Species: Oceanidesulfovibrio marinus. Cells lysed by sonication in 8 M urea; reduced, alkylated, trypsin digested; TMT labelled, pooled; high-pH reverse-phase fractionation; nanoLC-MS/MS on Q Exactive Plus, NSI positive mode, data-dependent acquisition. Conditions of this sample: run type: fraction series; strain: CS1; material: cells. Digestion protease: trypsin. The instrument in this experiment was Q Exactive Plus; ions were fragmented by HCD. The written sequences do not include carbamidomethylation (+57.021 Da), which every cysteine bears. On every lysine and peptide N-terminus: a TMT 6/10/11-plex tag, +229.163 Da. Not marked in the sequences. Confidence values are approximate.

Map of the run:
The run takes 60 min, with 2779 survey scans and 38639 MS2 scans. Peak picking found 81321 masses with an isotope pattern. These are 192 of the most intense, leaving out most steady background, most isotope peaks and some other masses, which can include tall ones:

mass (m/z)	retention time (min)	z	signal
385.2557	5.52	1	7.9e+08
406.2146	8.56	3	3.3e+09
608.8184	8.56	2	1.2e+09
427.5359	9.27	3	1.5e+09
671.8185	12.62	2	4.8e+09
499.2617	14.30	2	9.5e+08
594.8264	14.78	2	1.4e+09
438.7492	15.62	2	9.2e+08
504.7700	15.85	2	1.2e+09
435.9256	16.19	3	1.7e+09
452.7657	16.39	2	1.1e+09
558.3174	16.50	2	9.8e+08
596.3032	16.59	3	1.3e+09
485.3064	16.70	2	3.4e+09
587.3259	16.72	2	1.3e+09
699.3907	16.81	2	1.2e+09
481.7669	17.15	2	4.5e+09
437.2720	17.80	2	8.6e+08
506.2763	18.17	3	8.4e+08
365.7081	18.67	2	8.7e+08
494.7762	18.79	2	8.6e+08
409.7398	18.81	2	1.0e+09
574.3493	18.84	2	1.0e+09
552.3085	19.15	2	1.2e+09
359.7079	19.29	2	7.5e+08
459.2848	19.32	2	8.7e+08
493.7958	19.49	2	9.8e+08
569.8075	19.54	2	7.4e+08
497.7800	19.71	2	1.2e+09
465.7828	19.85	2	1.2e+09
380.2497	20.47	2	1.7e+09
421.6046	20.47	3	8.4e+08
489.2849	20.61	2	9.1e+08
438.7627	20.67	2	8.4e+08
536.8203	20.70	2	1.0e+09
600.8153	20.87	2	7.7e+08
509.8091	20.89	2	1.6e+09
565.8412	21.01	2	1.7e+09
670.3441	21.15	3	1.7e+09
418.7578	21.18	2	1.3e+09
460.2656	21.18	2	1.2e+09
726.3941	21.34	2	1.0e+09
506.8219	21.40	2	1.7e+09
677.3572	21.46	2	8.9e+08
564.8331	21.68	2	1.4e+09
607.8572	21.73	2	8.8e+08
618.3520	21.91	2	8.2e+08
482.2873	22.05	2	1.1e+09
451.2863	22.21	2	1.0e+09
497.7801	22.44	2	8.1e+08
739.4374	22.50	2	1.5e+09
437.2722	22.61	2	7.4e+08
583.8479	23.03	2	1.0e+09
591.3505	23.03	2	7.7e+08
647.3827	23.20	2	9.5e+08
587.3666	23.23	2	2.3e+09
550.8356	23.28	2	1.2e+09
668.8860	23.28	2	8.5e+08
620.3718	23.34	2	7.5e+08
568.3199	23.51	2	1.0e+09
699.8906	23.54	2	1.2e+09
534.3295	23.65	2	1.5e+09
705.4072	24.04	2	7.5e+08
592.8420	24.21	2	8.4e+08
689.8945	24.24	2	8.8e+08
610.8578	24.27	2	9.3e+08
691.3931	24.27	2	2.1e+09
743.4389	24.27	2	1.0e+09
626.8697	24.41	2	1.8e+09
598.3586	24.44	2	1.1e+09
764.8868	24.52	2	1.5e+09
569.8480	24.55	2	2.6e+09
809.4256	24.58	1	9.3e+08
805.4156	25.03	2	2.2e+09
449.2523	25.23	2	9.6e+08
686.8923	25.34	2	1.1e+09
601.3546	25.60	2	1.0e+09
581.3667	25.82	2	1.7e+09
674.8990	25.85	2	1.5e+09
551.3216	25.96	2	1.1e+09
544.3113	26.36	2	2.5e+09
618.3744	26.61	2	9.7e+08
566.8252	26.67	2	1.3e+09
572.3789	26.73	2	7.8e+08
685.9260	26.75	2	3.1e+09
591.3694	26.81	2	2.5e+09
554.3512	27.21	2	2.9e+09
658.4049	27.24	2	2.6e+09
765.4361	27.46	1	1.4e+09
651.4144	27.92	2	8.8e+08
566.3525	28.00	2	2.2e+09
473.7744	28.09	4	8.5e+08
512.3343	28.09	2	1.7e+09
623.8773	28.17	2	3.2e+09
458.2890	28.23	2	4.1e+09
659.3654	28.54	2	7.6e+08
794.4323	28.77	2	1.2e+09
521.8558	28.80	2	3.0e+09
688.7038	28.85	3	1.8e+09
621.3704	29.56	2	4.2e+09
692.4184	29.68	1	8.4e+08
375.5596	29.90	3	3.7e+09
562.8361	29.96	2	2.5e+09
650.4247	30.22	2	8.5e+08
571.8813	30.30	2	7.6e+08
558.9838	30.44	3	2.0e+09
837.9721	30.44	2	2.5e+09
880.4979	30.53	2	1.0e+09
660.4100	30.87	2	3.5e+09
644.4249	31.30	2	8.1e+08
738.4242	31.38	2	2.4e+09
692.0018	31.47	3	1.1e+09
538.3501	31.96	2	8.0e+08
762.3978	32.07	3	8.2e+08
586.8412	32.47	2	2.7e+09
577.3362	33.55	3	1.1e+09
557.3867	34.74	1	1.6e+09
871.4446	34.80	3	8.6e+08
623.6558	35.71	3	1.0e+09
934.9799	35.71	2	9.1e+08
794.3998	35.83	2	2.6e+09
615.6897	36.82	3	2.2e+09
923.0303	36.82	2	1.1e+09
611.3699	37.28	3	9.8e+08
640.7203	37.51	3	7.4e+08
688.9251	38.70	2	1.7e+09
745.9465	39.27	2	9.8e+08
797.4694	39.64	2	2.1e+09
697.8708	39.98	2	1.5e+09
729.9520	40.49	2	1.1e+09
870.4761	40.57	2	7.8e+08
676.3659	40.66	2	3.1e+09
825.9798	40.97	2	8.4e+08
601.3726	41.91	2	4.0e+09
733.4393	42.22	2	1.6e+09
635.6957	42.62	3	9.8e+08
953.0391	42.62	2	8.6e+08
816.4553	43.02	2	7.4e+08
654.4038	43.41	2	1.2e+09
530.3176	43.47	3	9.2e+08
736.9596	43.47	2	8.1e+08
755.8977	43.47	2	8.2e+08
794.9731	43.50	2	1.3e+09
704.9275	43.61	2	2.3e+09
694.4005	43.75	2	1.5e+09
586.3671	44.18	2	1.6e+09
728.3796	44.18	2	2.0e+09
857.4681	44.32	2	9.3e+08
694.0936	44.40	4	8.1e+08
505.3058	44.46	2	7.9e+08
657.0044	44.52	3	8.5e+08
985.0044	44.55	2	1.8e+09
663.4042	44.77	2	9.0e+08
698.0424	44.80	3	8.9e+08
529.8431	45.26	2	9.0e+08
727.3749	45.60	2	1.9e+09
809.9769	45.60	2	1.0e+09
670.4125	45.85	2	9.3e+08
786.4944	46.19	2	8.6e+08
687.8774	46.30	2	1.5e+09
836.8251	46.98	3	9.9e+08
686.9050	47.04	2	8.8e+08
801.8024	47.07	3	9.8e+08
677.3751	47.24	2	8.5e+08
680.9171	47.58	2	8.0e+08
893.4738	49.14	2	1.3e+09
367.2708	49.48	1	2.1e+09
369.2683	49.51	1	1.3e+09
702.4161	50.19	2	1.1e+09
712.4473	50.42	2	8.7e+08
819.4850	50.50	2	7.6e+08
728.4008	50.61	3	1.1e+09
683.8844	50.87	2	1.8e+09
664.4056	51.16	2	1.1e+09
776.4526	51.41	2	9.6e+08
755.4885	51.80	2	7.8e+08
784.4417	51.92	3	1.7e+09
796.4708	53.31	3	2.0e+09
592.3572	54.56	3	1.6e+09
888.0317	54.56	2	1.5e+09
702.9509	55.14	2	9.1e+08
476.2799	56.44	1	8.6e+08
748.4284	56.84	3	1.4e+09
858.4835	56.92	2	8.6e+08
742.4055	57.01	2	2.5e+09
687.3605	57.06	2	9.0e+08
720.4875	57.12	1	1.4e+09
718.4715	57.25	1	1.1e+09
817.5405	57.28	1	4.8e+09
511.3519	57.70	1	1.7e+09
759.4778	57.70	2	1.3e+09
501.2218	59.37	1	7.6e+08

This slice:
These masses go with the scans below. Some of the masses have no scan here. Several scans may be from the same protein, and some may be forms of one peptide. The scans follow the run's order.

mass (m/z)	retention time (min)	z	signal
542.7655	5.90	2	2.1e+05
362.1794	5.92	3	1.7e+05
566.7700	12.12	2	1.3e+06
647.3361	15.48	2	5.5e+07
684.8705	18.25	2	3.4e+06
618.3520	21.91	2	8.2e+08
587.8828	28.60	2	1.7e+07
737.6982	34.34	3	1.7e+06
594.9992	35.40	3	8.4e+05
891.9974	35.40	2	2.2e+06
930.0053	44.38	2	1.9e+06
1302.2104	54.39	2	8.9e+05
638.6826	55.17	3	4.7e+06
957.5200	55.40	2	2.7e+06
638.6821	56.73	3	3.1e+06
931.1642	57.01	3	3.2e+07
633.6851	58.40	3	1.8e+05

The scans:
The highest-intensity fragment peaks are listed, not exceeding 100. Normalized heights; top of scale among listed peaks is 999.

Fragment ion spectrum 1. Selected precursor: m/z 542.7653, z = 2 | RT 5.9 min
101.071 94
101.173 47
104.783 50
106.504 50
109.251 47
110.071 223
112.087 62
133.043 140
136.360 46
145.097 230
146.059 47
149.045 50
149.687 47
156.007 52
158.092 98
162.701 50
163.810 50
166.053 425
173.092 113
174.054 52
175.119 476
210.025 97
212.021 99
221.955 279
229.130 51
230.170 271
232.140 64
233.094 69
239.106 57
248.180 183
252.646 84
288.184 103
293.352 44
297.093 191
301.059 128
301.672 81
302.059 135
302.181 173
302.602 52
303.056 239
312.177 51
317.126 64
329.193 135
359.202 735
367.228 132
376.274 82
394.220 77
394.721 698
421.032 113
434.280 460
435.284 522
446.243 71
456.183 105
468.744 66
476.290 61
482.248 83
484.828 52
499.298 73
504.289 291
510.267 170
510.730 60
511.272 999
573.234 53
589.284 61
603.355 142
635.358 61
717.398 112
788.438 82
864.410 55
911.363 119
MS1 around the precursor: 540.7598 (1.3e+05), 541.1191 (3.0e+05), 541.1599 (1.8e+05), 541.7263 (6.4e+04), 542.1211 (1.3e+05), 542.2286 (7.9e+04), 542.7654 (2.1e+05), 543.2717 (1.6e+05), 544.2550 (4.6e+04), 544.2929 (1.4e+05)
ID: HHVNAMM(ox)
Confidence: 0.98
Lower-ranked matches: none
From: Branched-chain-amino-acid aminotransferase (ilvE, A0A6P1ZGY0)
Fragment matches:
166.05,y_1
297.09,y_2
367.23,b_1
504.29,b_2
603.36,b_3
717.40,b_4
359.20,b_4²⁺
788.44,b_5
394.72,b_5²⁺
233.09,y_2-CH4SO
476.29,a_2
317.13,int NAM
110.07,imm(H)
230.17,whole tag

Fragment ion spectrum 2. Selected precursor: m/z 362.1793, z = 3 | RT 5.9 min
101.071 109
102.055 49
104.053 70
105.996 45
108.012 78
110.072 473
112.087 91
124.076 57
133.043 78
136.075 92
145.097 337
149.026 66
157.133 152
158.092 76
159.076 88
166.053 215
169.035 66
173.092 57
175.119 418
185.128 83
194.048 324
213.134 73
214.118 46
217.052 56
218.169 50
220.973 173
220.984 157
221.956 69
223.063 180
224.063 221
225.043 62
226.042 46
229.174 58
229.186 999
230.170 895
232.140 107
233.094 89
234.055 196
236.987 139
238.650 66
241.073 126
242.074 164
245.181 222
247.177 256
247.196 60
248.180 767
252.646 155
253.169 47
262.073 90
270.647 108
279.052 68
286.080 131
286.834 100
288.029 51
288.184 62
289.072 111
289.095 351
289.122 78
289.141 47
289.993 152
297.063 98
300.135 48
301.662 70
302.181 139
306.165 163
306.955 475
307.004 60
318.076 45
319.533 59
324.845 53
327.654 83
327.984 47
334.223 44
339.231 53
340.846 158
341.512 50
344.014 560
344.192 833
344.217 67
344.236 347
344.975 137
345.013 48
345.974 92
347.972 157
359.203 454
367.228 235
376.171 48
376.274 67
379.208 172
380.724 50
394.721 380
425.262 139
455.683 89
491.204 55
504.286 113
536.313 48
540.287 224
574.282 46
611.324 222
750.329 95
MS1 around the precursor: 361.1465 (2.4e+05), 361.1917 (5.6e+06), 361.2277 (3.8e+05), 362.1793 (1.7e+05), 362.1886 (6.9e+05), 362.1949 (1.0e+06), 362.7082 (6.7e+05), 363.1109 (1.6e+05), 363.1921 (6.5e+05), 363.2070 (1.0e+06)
Same neutral mass as scan 1, at another charge and at about the same time. Shared peaks include scan 1's b_1, b_2, b_4²⁺, b_5²⁺ and y_1.
ID: HHVNAMM(ox)
Confidence: 0.70
Lower-ranked matches: none
From: Branched-chain-amino-acid aminotransferase (ilvE, A0A6P1ZGY0), if the peptide is right
Fragment matches:
166.05,y_1
367.23,b_1
504.29,b_2
252.65,b_2²⁺
302.18,b_3²⁺
359.20,b_4²⁺
394.72,b_5²⁺
102.06,y_1-CH4SO
233.09,y_2-CH4SO
339.23,a_1
340.85,precursor-CH4SO³⁺
104.05,imm(M)
110.07,imm(H)
230.17,whole tag

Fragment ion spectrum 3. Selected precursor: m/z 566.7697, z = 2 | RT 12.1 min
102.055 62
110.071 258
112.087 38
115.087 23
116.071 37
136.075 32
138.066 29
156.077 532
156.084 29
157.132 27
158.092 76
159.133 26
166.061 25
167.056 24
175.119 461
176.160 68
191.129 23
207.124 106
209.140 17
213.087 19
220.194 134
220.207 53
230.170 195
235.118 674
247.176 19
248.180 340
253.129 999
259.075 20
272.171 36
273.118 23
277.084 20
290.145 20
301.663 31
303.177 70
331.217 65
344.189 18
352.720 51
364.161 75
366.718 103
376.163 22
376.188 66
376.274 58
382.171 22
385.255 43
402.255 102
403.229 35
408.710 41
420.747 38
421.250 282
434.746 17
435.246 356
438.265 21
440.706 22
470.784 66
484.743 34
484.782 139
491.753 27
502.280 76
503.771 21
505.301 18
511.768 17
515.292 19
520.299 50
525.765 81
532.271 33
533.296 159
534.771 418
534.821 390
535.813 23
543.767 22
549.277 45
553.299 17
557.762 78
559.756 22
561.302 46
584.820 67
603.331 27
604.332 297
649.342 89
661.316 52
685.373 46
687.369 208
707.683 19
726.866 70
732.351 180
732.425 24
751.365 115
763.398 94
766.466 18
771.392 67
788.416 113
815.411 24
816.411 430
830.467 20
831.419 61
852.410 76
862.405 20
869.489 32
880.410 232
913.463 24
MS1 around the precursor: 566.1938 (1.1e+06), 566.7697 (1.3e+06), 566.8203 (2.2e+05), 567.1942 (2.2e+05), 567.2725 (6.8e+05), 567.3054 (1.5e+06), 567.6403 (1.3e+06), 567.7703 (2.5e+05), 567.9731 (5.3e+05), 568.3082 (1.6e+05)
ID: TAMAM(ox)EPH
Confidence: 0.99
Lower-ranked matches: none
From: Glycerol-3-phosphate dehydrogenase (glpA, A0ABX6NLC3)
Fragment matches:
156.08,y_1
253.13,y_2
382.17,y_3
331.22,b_1
402.26,b_2
533.30,b_3
604.33,b_4
751.37,b_5
880.41,b_6
138.07,y_1-H2O
235.12,y_2-H2O
364.16,y_3-H2O
687.37,b_5-CH4SO
816.41,b_6-CH4SO
862.41,b_6-H2O
913.46,b_7-CH4SO
505.30,a_3
852.41,a_6
534.77,precursor-CH4SO²⁺
557.76,precursor-H2O²⁺
102.06,imm(E)
110.07,imm(H)
230.17,whole tag

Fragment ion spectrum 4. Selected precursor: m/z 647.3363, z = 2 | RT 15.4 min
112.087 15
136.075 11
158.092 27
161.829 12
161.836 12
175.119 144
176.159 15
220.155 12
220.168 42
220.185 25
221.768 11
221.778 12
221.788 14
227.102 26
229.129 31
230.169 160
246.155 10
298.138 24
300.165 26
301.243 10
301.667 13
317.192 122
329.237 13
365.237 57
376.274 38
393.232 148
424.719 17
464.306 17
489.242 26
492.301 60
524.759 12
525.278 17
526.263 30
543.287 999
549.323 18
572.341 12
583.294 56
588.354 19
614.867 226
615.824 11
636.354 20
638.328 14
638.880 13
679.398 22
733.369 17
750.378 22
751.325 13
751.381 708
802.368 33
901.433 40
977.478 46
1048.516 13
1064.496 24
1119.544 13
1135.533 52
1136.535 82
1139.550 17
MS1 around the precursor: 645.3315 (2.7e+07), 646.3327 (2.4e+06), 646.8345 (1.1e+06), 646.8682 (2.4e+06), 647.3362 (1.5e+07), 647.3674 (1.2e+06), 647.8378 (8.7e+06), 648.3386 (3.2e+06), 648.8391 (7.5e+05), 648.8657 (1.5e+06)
ID: YVGSDPEAAR
Confidence: 0.99
Lower-ranked matches: none
From: Glycerol-3-phosphate dehydrogenase (glpA, A0ABX6NLC3)
Fragment matches:
175.12,y_1
246.16,y_2
317.19,y_3
543.29,y_5
802.37,y_8
901.43,y_9
393.23,b_1
492.30,b_2
549.32,b_3
636.35,b_4
751.38,b_5
977.48,b_7
1048.52,b_8
1119.54,b_9
158.09,y_1-NH3
229.13,y_2-NH3
300.17,y_3-NH3
525.28,y_5-H2O
526.26,y_5-NH3
733.37,b_5-H2O
365.24,a_1
464.31,a_2
638.33,precursor-H2O²⁺
227.10,int PE
298.14,int PEA
112.09,imm(R-NH3)
136.08,imm(Y)
230.17,whole tag

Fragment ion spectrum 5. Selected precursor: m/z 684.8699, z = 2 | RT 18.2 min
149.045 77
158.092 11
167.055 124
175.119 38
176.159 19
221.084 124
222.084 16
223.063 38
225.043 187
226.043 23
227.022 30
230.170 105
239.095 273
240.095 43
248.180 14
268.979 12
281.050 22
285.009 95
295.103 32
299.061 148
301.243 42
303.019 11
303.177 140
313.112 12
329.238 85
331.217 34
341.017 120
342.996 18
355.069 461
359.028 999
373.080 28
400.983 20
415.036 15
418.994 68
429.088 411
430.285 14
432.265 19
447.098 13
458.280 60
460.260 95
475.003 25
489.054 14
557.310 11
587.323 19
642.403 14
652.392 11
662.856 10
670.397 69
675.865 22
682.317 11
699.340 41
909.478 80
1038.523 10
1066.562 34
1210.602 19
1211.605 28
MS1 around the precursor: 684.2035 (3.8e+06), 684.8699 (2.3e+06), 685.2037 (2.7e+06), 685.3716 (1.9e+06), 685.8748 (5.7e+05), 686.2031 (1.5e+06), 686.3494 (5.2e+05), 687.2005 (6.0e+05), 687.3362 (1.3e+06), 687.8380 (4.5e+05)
ID: TEPLPPSDAGR
Confidence: 0.90
Lower-ranked matches: none
From: Glycerol-3-phosphate dehydrogenase (glpA, A0ABX6NLC3)
Fragment matches:
175.12,y_1
303.18,y_3
699.34,y_7
909.48,y_9
1038.52,y_10
331.22,b_1
460.26,b_2
557.31,b_3
670.40,b_4
1066.56,b_8
158.09,y_1-NH3
682.32,y_7-NH3
652.39,b_4-H2O
432.27,a_2
642.40,a_4
675.87,precursor-H2O²⁺
230.17,whole tag

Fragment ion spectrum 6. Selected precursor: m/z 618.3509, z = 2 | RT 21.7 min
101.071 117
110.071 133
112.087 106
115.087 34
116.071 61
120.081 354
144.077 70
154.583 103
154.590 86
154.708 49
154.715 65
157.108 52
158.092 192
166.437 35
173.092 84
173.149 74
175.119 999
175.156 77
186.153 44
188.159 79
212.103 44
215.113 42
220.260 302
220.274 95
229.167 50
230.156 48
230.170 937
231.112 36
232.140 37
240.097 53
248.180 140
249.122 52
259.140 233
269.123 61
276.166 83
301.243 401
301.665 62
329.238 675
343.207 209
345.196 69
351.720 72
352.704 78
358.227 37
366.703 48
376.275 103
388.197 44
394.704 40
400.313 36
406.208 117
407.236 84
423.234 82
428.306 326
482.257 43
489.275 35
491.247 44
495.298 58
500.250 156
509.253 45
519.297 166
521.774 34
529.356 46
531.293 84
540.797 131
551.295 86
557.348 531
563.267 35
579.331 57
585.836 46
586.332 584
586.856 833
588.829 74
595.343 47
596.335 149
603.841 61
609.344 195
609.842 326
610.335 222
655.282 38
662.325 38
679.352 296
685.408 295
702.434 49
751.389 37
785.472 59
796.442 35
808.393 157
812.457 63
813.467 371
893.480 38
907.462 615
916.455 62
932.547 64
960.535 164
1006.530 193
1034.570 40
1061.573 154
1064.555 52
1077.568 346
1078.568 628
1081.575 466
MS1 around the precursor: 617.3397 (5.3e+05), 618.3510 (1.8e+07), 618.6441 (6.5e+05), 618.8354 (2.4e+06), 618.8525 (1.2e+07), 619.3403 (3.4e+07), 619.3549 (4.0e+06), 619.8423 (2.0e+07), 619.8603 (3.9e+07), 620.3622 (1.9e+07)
ID: VVEQQFTR
Confidence: 0.99
Lower-ranked matches: none
From: Branched-chain-amino-acid aminotransferase (ilvE, A0A6P1ZGY0)
Fragment matches:
175.12,y_1
276.17,y_2
423.23,y_3
551.30,y_4
679.35,y_5
808.39,y_6
907.46,y_7
329.24,b_1
428.31,b_2
557.35,b_3
685.41,b_4
813.47,b_5
960.54,b_6
1061.57,b_7
157.11,y_1-H2O
158.09,y_1-NH3
259.14,y_2-NH3
406.21,y_3-NH3
662.33,y_5-NH3
796.44,b_5-NH3
301.24,a_1
400.31,a_2
529.36,a_3
785.47,a_5
609.34,precursor-H2O²⁺
609.84,precursor-NH3²⁺
231.11,int FT-H2O
249.12,int FT
101.07,imm(Q)
112.09,imm(R-NH3)
120.08,imm(F)
230.17,whole tag

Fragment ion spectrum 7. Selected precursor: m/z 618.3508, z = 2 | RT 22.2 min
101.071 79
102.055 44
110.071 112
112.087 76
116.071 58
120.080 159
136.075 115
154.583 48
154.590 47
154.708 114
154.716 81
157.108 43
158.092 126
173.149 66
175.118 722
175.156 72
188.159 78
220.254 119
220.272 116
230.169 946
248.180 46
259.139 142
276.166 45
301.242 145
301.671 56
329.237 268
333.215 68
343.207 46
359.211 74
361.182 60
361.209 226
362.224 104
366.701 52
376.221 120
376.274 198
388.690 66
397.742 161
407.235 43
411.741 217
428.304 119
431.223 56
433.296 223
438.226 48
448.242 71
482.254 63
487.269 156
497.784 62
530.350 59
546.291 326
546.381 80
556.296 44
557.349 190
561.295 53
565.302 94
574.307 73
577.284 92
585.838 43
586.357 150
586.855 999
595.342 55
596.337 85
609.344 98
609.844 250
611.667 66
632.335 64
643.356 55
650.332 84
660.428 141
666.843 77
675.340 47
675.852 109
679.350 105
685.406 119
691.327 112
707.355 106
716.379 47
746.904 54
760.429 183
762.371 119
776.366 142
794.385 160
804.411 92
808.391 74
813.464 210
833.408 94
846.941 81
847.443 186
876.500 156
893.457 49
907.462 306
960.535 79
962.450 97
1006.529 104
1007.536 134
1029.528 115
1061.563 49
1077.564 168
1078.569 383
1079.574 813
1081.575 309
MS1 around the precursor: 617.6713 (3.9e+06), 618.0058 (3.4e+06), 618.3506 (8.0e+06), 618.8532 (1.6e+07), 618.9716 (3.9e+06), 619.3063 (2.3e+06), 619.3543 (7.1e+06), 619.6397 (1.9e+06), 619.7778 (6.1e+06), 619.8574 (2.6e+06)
The same precursor as scan 6. Shared peaks include that scan's b_4, b_5, b_6, y_1, y_2, y_5, y_6 and y_7.
ID: VVEQQFTR
Confidence: 0.99
Lower-ranked matches: none
From: Branched-chain-amino-acid aminotransferase (ilvE, A0A6P1ZGY0)
Fragment matches:
175.12,y_1
276.17,y_2
679.35,y_5
808.39,y_6
907.46,y_7
329.24,b_1
428.30,b_2
557.35,b_3
685.41,b_4
813.46,b_5
960.54,b_6
157.11,y_1-H2O
158.09,y_1-NH3
259.14,y_2-NH3
301.24,a_1
609.34,precursor-H2O²⁺
101.07,imm(Q)
102.06,imm(E)
112.09,imm(R-NH3)
120.08,imm(F)
230.17,whole tag

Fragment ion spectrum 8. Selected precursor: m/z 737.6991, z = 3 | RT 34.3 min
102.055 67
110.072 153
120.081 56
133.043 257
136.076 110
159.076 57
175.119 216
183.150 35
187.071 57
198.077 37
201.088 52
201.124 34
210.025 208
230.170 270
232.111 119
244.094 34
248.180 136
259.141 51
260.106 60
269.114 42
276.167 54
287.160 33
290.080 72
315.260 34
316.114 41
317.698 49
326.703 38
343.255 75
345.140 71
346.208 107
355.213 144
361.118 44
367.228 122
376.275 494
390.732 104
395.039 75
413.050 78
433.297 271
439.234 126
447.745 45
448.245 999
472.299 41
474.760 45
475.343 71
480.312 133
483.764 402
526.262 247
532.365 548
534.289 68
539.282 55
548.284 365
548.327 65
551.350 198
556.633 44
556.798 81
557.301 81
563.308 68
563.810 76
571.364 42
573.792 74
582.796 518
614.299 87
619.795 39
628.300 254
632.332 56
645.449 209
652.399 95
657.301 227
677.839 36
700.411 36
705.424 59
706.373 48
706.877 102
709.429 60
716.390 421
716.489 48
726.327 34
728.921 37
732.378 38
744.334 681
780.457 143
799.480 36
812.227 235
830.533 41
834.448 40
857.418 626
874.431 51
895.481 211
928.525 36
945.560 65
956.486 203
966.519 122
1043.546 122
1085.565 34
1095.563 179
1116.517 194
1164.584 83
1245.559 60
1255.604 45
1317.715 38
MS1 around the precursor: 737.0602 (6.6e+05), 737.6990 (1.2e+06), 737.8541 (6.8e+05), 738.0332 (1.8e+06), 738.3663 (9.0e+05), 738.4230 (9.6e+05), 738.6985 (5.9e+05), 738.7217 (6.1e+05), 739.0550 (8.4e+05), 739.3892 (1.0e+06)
ID: HLATGADAECVLSMSYTR
Confidence: 0.99
Lower-ranked matches: none
From: Methyltransferase (DQK91_15045, A0A6P1ZED9)
Fragment matches:
175.12,y_1
276.17,y_2
439.23,y_3
526.26,y_4
657.30,y_5
744.33,y_6
857.42,y_7
956.49,y_8
1116.52,y_9
1245.56,y_10
367.23,b_1
480.31,b_2
551.35,b_3
652.40,b_4
326.70,b_4²⁺
355.21,b_5²⁺
780.46,b_6
390.73,b_6²⁺
895.48,b_7
448.25,b_7²⁺
966.52,b_8
483.76,b_8²⁺
1095.56,b_9
548.28,b_9²⁺
1255.60,b_10
628.30,b_10²⁺
677.84,b_11²⁺
259.14,y_2-NH3
726.33,y_6-H2O
317.70,b_4-H2O²⁺
346.21,b_5-H2O²⁺
474.76,b_8-H2O²⁺
539.28,b_9-H2O²⁺
159.08,int TG
187.07,int AD
201.09,int AE
201.12,int LS
232.11,int CV-CO
244.09,int GAD
260.11,int CV
290.08,int EC
316.11,int DAE
345.14,int TGAD
361.12,int AEC
102.06,imm(E)
110.07,imm(H)
133.04,imm(C(cam))
136.08,imm(Y)
230.17,whole tag

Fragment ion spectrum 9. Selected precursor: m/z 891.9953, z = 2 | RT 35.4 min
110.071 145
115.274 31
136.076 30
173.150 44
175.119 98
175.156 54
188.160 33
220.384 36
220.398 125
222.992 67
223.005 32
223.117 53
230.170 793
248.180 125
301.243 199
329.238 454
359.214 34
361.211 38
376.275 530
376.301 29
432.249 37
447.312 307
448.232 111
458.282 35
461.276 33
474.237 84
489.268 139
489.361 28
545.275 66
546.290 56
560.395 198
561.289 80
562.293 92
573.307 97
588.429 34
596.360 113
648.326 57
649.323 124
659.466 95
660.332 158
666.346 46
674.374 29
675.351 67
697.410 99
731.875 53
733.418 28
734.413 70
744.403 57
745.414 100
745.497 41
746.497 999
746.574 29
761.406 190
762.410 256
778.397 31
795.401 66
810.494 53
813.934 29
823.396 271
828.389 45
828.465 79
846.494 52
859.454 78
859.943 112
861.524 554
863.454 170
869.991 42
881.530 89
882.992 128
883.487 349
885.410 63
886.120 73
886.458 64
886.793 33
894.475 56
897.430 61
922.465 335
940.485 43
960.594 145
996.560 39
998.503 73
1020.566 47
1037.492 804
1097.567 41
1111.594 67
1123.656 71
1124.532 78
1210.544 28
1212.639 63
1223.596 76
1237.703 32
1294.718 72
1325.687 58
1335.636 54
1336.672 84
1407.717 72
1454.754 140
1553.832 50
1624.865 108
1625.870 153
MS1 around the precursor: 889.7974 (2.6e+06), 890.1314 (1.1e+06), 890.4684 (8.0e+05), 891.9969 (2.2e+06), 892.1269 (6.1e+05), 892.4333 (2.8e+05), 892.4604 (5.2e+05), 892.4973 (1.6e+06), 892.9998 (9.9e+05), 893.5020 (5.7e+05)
ID: VCGNYVN(deam)SVLAK
Confidence: 0.99
Lower-ranked matches: none
From: Branched-chain-amino-acid aminotransferase (ilvE, A0A6P1ZGY0)
Fragment matches:
376.28,y_1
447.31,y_2
560.40,y_3
659.47,y_4
746.50,y_5
861.52,y_6
960.59,y_7
1123.66,y_8
1237.70,y_9
1294.72,y_10
1454.75,y_11
329.24,b_1
489.27,b_2
546.29,b_3
660.33,b_4
823.40,b_5
922.47,b_6
1037.49,b_7
1124.53,b_8
1223.60,b_9
1336.67,b_10
1407.72,b_11
301.24,a_1
461.28,a_2
795.40,a_5
894.48,a_6
882.99,precursor-H2O²⁺
883.49,precursor-NH3²⁺
136.08,imm(Y)
230.17,whole tag

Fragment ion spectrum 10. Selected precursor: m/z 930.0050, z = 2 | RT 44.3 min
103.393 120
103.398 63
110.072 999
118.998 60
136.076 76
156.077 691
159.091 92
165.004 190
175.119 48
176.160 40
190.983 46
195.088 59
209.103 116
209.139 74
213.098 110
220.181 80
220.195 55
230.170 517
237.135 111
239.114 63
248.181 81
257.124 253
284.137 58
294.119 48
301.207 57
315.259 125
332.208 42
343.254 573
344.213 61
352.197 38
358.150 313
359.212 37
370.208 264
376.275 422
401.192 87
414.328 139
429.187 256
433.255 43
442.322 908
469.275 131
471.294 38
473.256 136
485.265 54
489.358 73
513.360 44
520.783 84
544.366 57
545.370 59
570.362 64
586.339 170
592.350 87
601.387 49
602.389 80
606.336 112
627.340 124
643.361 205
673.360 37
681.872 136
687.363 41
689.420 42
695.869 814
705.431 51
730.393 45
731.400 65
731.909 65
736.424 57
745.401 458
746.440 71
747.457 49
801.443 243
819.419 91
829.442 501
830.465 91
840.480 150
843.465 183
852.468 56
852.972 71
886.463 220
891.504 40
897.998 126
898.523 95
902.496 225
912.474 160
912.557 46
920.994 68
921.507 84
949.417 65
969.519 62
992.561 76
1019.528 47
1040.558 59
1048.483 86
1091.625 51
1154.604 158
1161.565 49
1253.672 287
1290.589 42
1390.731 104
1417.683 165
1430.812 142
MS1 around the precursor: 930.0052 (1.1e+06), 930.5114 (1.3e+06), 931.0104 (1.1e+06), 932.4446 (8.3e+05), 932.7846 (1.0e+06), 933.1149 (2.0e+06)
ID: LVPWDEANVHVLTH
Confidence: 0.99
Lower-ranked matches: none
From: Branched-chain-amino-acid aminotransferase (ilvE, A0A6P1ZGY0)
Fragment matches:
156.08,y_1
257.12,y_2
370.21,y_3
469.28,y_4
606.34,y_5
1019.53,y_9
1417.68,y_12
343.25,b_1
442.32,b_2
840.48,b_5
969.52,b_6
1040.56,b_7
1154.60,b_8
1253.67,b_9
1390.73,b_10
695.87,b_10²⁺
745.40,b_11²⁺
852.47,b_13²⁺
239.11,y_2-H2O
352.20,y_3-H2O
801.44,y_7-H2O
843.47,b_13-H2O²⁺
315.26,a_1
414.33,a_2
920.99,precursor-H2O²⁺
209.14,int VH-CO
237.14,int VH
284.14,int PW
110.07,imm(H)
159.09,imm(W)
230.17,whole tag
852.97,b_13²⁺ isotope

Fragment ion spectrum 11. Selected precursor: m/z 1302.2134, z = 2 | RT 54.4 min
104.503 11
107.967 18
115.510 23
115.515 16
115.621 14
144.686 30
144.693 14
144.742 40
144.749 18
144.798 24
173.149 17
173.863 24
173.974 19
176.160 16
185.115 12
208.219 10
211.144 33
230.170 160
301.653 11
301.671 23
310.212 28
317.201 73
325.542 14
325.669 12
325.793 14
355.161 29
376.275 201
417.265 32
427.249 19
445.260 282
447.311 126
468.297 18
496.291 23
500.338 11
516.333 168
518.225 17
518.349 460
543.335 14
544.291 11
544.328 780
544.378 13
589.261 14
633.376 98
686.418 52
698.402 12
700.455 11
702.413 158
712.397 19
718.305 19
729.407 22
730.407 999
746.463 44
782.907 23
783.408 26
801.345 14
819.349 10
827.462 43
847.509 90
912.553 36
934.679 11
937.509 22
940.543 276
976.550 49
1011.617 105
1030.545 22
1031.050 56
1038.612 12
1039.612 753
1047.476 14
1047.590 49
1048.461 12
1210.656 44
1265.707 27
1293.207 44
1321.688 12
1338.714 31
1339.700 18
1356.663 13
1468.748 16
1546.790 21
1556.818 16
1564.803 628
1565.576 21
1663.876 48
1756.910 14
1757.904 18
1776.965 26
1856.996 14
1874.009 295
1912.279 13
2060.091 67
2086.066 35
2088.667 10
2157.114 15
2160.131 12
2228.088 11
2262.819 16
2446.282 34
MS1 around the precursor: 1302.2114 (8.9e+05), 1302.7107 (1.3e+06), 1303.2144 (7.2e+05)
ID: unidentified

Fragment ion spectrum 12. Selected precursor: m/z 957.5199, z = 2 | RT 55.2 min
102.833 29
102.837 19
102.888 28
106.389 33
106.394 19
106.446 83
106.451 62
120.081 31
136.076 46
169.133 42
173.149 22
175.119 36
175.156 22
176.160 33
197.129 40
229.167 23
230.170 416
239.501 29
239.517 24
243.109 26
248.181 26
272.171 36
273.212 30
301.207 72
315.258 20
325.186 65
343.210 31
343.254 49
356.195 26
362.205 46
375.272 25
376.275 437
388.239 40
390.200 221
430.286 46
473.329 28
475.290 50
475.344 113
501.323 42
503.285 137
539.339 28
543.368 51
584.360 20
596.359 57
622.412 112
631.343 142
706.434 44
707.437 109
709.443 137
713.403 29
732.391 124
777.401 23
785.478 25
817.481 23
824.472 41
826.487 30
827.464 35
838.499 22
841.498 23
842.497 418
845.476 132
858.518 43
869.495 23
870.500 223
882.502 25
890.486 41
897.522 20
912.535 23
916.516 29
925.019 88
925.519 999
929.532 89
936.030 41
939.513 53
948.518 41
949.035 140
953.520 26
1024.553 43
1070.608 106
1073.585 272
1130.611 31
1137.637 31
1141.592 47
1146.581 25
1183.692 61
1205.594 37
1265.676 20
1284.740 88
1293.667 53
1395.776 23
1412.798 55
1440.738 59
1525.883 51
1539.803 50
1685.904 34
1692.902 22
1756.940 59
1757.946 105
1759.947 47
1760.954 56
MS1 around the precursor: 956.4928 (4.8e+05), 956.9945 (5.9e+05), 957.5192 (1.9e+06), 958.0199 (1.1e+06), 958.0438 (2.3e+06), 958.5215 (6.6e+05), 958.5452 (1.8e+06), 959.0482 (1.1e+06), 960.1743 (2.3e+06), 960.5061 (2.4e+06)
ID: ASLM(ox)ELAEDLGYK
Confidence: 0.99
Lower-ranked matches: none
From: Branched-chain-amino-acid aminotransferase (ilvE, A0A6P1ZGY0)
Fragment matches:
376.28,y_1
539.34,y_2
596.36,y_3
709.44,y_4
824.47,y_5
953.52,y_6
1024.55,y_7
1137.64,y_8
301.21,b_1
388.24,b_2
501.32,b_3
777.40,b_5
890.49,b_6
1205.59,b_9
584.36,b_4-CH4SO
713.40,b_5-CH4SO
826.49,b_6-CH4SO
897.52,b_7-CH4SO
1141.59,b_9-CH4SO
273.21,a_1
473.33,a_3
925.52,precursor-CH4SO²⁺
948.52,precursor-H2O²⁺
136.08,imm(Y)
230.17,whole tag
Likely interfering peptide: CIQTLIDGYFVK [z=2] - y_2 475.34, b_2 503.29, y_3 622.41, b_3 631.34, b_4 732.39, y_4 785.48, y_5 842.50, b_5 845.48, y_7 1070.61, b_7 1073.59, b_8 1130.61, y_8 1183.69, y_9 1284.74, b_9 1293.67, y_10 1412.80, b_10 1440.74, y_11 1525.88, b_11 1539.80

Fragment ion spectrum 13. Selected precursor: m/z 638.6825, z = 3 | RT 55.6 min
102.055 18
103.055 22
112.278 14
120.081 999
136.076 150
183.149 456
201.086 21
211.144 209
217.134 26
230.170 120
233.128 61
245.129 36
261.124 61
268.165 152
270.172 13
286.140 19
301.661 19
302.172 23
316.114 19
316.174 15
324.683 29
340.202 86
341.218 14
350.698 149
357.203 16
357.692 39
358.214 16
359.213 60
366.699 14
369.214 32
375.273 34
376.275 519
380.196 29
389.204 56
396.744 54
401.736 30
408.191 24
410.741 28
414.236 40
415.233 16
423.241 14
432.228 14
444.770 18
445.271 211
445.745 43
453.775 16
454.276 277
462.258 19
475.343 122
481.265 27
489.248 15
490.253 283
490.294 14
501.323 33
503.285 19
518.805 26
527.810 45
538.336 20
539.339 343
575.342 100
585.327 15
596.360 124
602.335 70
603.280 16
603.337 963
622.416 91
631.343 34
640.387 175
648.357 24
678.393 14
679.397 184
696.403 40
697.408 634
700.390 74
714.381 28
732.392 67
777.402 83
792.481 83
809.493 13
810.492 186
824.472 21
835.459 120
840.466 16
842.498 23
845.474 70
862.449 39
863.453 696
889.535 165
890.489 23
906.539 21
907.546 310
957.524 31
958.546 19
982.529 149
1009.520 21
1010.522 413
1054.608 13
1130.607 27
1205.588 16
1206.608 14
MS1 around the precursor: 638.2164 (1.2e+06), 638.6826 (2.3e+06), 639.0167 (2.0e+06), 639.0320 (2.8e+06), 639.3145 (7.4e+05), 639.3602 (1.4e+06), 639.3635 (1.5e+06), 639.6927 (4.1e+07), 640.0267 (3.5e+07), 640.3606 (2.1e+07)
The same neutral mass as scan 12, at another charge and at about the same time. Recurring here: scan 12's b_3, b_5, b_6, b_9, y_1, y_2, y_3 and y_5.
ID: ASLM(ox)ELAEDLGYK
Confidence: 0.90
Lower-ranked matches: none
From: Branched-chain-amino-acid aminotransferase (ilvE, A0A6P1ZGY0)
Fragment matches:
376.28,y_1
539.34,y_2
270.17,y_2²⁺
596.36,y_3
824.47,y_5
501.32,b_3
648.36,b_4
777.40,b_5
890.49,b_6
1205.59,b_9
102.06,imm(E)
136.08,imm(Y)
230.17,whole tag
Likely interfering peptide: CIQTLIDGYFVK [z=3] - y_2 475.34, b_2 503.29, y_3 622.42, b_3 631.34, b_4 732.39, y_5 842.50, b_5 845.47, y_6 957.52, b_8 1130.61

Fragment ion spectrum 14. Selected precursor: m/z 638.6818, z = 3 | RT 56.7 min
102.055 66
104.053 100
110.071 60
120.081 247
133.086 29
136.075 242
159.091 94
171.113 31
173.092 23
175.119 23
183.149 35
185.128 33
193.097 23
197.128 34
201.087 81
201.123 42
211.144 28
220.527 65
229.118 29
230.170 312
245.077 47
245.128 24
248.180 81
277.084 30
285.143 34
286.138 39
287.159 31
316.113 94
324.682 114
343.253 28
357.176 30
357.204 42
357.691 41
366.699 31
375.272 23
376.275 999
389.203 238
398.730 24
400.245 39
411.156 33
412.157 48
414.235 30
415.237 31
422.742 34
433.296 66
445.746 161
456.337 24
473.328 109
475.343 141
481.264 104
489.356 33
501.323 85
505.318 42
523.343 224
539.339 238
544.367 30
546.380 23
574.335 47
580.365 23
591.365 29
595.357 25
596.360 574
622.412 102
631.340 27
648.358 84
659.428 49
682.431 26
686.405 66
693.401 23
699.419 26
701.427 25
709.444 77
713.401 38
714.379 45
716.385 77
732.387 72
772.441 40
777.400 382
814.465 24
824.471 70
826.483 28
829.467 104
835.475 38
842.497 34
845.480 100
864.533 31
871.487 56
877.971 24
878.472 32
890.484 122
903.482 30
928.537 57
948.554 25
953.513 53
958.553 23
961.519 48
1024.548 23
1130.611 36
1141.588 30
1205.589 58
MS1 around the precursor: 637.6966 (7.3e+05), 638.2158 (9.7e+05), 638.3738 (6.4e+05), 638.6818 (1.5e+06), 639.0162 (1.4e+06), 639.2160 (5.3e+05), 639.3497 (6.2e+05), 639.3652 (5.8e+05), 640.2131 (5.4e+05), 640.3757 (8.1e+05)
The same neutral mass as scan 12, in a different charge state, but 2 min later. Shared peaks include scan 12's b_9, y_1, y_2, y_3, y_4, y_5, y_6 and y_7.
ID: ASLM(ox)ELAEDLGYK
Confidence: 0.99
Lower-ranked matches: none
From: Branched-chain-amino-acid aminotransferase (ilvE, A0A6P1ZGY0)
Fragment matches:
376.28,y_1
539.34,y_2
596.36,y_3
709.44,y_4
824.47,y_5
953.51,y_6
1024.55,y_7
501.32,b_3
648.36,b_4
777.40,b_5
890.48,b_6
961.52,b_7
1205.59,b_9
713.40,b_5-CH4SO
826.48,b_6-CH4SO
1141.59,b_9-CH4SO
473.33,a_3
171.11,int LG
173.09,int AE-CO
185.13,int LA
201.09,int AE
201.12,int SL
229.12,int DL
245.08,int ED
277.08,int M(ox)E
286.14,int DLG
316.11,int AED
102.06,imm(E)
104.05,imm(M)
136.08,imm(Y)
230.17,whole tag

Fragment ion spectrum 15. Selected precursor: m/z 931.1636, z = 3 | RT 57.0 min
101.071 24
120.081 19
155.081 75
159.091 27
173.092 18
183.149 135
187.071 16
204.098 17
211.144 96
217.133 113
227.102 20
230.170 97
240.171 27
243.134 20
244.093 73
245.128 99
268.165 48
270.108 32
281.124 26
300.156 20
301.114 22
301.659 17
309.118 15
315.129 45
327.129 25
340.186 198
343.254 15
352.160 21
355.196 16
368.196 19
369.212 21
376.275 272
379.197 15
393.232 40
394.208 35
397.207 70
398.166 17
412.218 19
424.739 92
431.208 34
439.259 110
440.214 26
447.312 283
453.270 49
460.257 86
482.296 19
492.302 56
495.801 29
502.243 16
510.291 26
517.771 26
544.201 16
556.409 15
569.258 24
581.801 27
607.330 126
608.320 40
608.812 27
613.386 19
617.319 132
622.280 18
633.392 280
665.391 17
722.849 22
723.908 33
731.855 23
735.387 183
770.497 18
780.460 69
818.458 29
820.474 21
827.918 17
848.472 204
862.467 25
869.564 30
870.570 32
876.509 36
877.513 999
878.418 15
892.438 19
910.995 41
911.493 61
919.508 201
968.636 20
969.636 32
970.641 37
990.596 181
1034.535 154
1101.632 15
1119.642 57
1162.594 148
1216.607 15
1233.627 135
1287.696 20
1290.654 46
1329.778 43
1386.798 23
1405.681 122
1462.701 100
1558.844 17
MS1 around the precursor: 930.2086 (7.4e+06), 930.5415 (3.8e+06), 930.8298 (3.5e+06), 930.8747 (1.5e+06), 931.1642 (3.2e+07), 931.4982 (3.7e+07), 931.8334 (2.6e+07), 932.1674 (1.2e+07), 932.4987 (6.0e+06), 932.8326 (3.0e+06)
ID: YVDQLADQAGDGPLELPFWAK
Confidence: 0.99
Lower-ranked matches: none
From: Methyltransferase (DQK91_15045, A0A6P1ZED9)
Fragment matches:
376.28,y_1
447.31,y_2
633.39,y_3
780.46,y_4
877.51,y_5
439.26,y_5²⁺
990.60,y_6
495.80,y_6²⁺
1119.64,y_7
1329.78,y_9
665.39,y_9²⁺
1386.80,y_10
1558.84,y_12
393.23,b_1
492.30,b_2
607.33,b_3
735.39,b_4
848.47,b_5
919.51,b_6
1034.54,b_7
1162.59,b_8
1233.63,b_9
1290.65,b_10
1405.68,b_11
1462.70,b_12
1101.63,y_7-H2O
1216.61,b_9-NH3
820.47,a_5
155.08,int GP
183.15,int PL-CO
187.07,int AD
211.14,int PL
217.13,int PF-CO
243.13,int LE
244.09,int DQ
245.13,int PF
268.17,int GPL
270.11,int DGP
300.16,int LAD
301.11,int AGDG
315.13,int ADQ
327.13,int GDGP
340.19,int PLE
397.21,int GPLE
431.21,int PFW
453.27,int PLEL
502.24,int PFWA
101.07,imm(Q)
120.08,imm(F)
159.09,imm(W)
230.17,whole tag

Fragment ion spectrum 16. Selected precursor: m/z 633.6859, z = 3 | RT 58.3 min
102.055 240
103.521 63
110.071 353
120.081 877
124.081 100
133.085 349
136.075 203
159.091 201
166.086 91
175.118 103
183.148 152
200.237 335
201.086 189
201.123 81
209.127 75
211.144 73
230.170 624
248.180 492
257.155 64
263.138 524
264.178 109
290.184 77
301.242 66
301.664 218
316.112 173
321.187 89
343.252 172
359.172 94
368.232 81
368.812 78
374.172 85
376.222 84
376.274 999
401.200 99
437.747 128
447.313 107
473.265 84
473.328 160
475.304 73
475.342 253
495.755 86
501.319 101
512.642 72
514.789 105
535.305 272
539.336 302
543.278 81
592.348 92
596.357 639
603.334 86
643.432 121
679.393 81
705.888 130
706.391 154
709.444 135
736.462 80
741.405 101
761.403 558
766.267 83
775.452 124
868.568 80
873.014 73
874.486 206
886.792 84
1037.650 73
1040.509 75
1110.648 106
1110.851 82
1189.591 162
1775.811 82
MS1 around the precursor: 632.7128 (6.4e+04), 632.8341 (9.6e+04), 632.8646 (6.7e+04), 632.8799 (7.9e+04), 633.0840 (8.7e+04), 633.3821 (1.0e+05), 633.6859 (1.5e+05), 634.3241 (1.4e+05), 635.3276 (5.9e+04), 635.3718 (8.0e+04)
ID: ASLMELAEDLGYK at M+1
Confidence: 0.99
Lower-ranked matches: none
From: Branched-chain-amino-acid aminotransferase (ilvE, A0A6P1ZGY0)
Fragment matches:
376.27,y_1
539.34,y_2
596.36,y_3
709.44,y_4
501.32,b_3
761.40,b_5
874.49,b_6
1189.59,b_9
473.33,a_3
316.11,int AED
374.17,int LME
102.06,imm(E)
136.08,imm(Y)
230.17,whole tag

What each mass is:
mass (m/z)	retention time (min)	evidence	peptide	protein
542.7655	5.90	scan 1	HHVNAMM(ox)	ilvE
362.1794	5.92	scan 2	HHVNAMM(ox) (uncertain)	ilvE, if the peptide is right
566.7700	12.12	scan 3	TAMAM(ox)EPH	glpA
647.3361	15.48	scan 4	YVGSDPEAAR	glpA
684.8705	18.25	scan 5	TEPLPPSDAGR	glpA
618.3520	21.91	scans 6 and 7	VVEQQFTR	ilvE
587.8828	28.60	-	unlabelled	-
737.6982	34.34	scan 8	HLATGADAECVLSMSYTR	Methyltransferase (A0A6P1ZED9)
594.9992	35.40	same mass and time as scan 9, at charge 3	VCGNYVN(deam)SVLAK	ilvE
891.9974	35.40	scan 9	VCGNYVN(deam)SVLAK	ilvE
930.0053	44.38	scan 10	LVPWDEANVHVLTH	ilvE
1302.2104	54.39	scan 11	unlabelled	-
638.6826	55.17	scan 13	ASLM(ox)ELAEDLGYK	ilvE
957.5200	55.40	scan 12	ASLM(ox)ELAEDLGYK	ilvE
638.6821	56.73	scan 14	ASLM(ox)ELAEDLGYK	ilvE
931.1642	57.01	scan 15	YVDQLADQAGDGPLELPFWAK	Methyltransferase (A0A6P1ZED9)
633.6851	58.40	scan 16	ASLMELAEDLGYK at M+1	ilvE

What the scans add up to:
- Scans 1, 6, 7, 9, 10, 12, 13, 14 and 16: 5 peptides of Branched-chain-amino-acid aminotransferase (ilvE, A0A6P1ZGY0). These scans cover residues 14-27, 149-155, 160-171 and 222-242 of its 306 residues. Scan 2 may belong here too.
- Scans 3, 4 and 5: 3 peptides of Glycerol-3-phosphate dehydrogenase (glpA, A0ABX6NLC3). These scans cover residues 57-66, 122-129 and 386-396 of its 527 residues.
- Scans 8 and 15: 2 peptides of Methyltransferase (DQK91_15045, A0A6P1ZED9). These scans cover residues 54-74 and 189-206 of its 258 residues.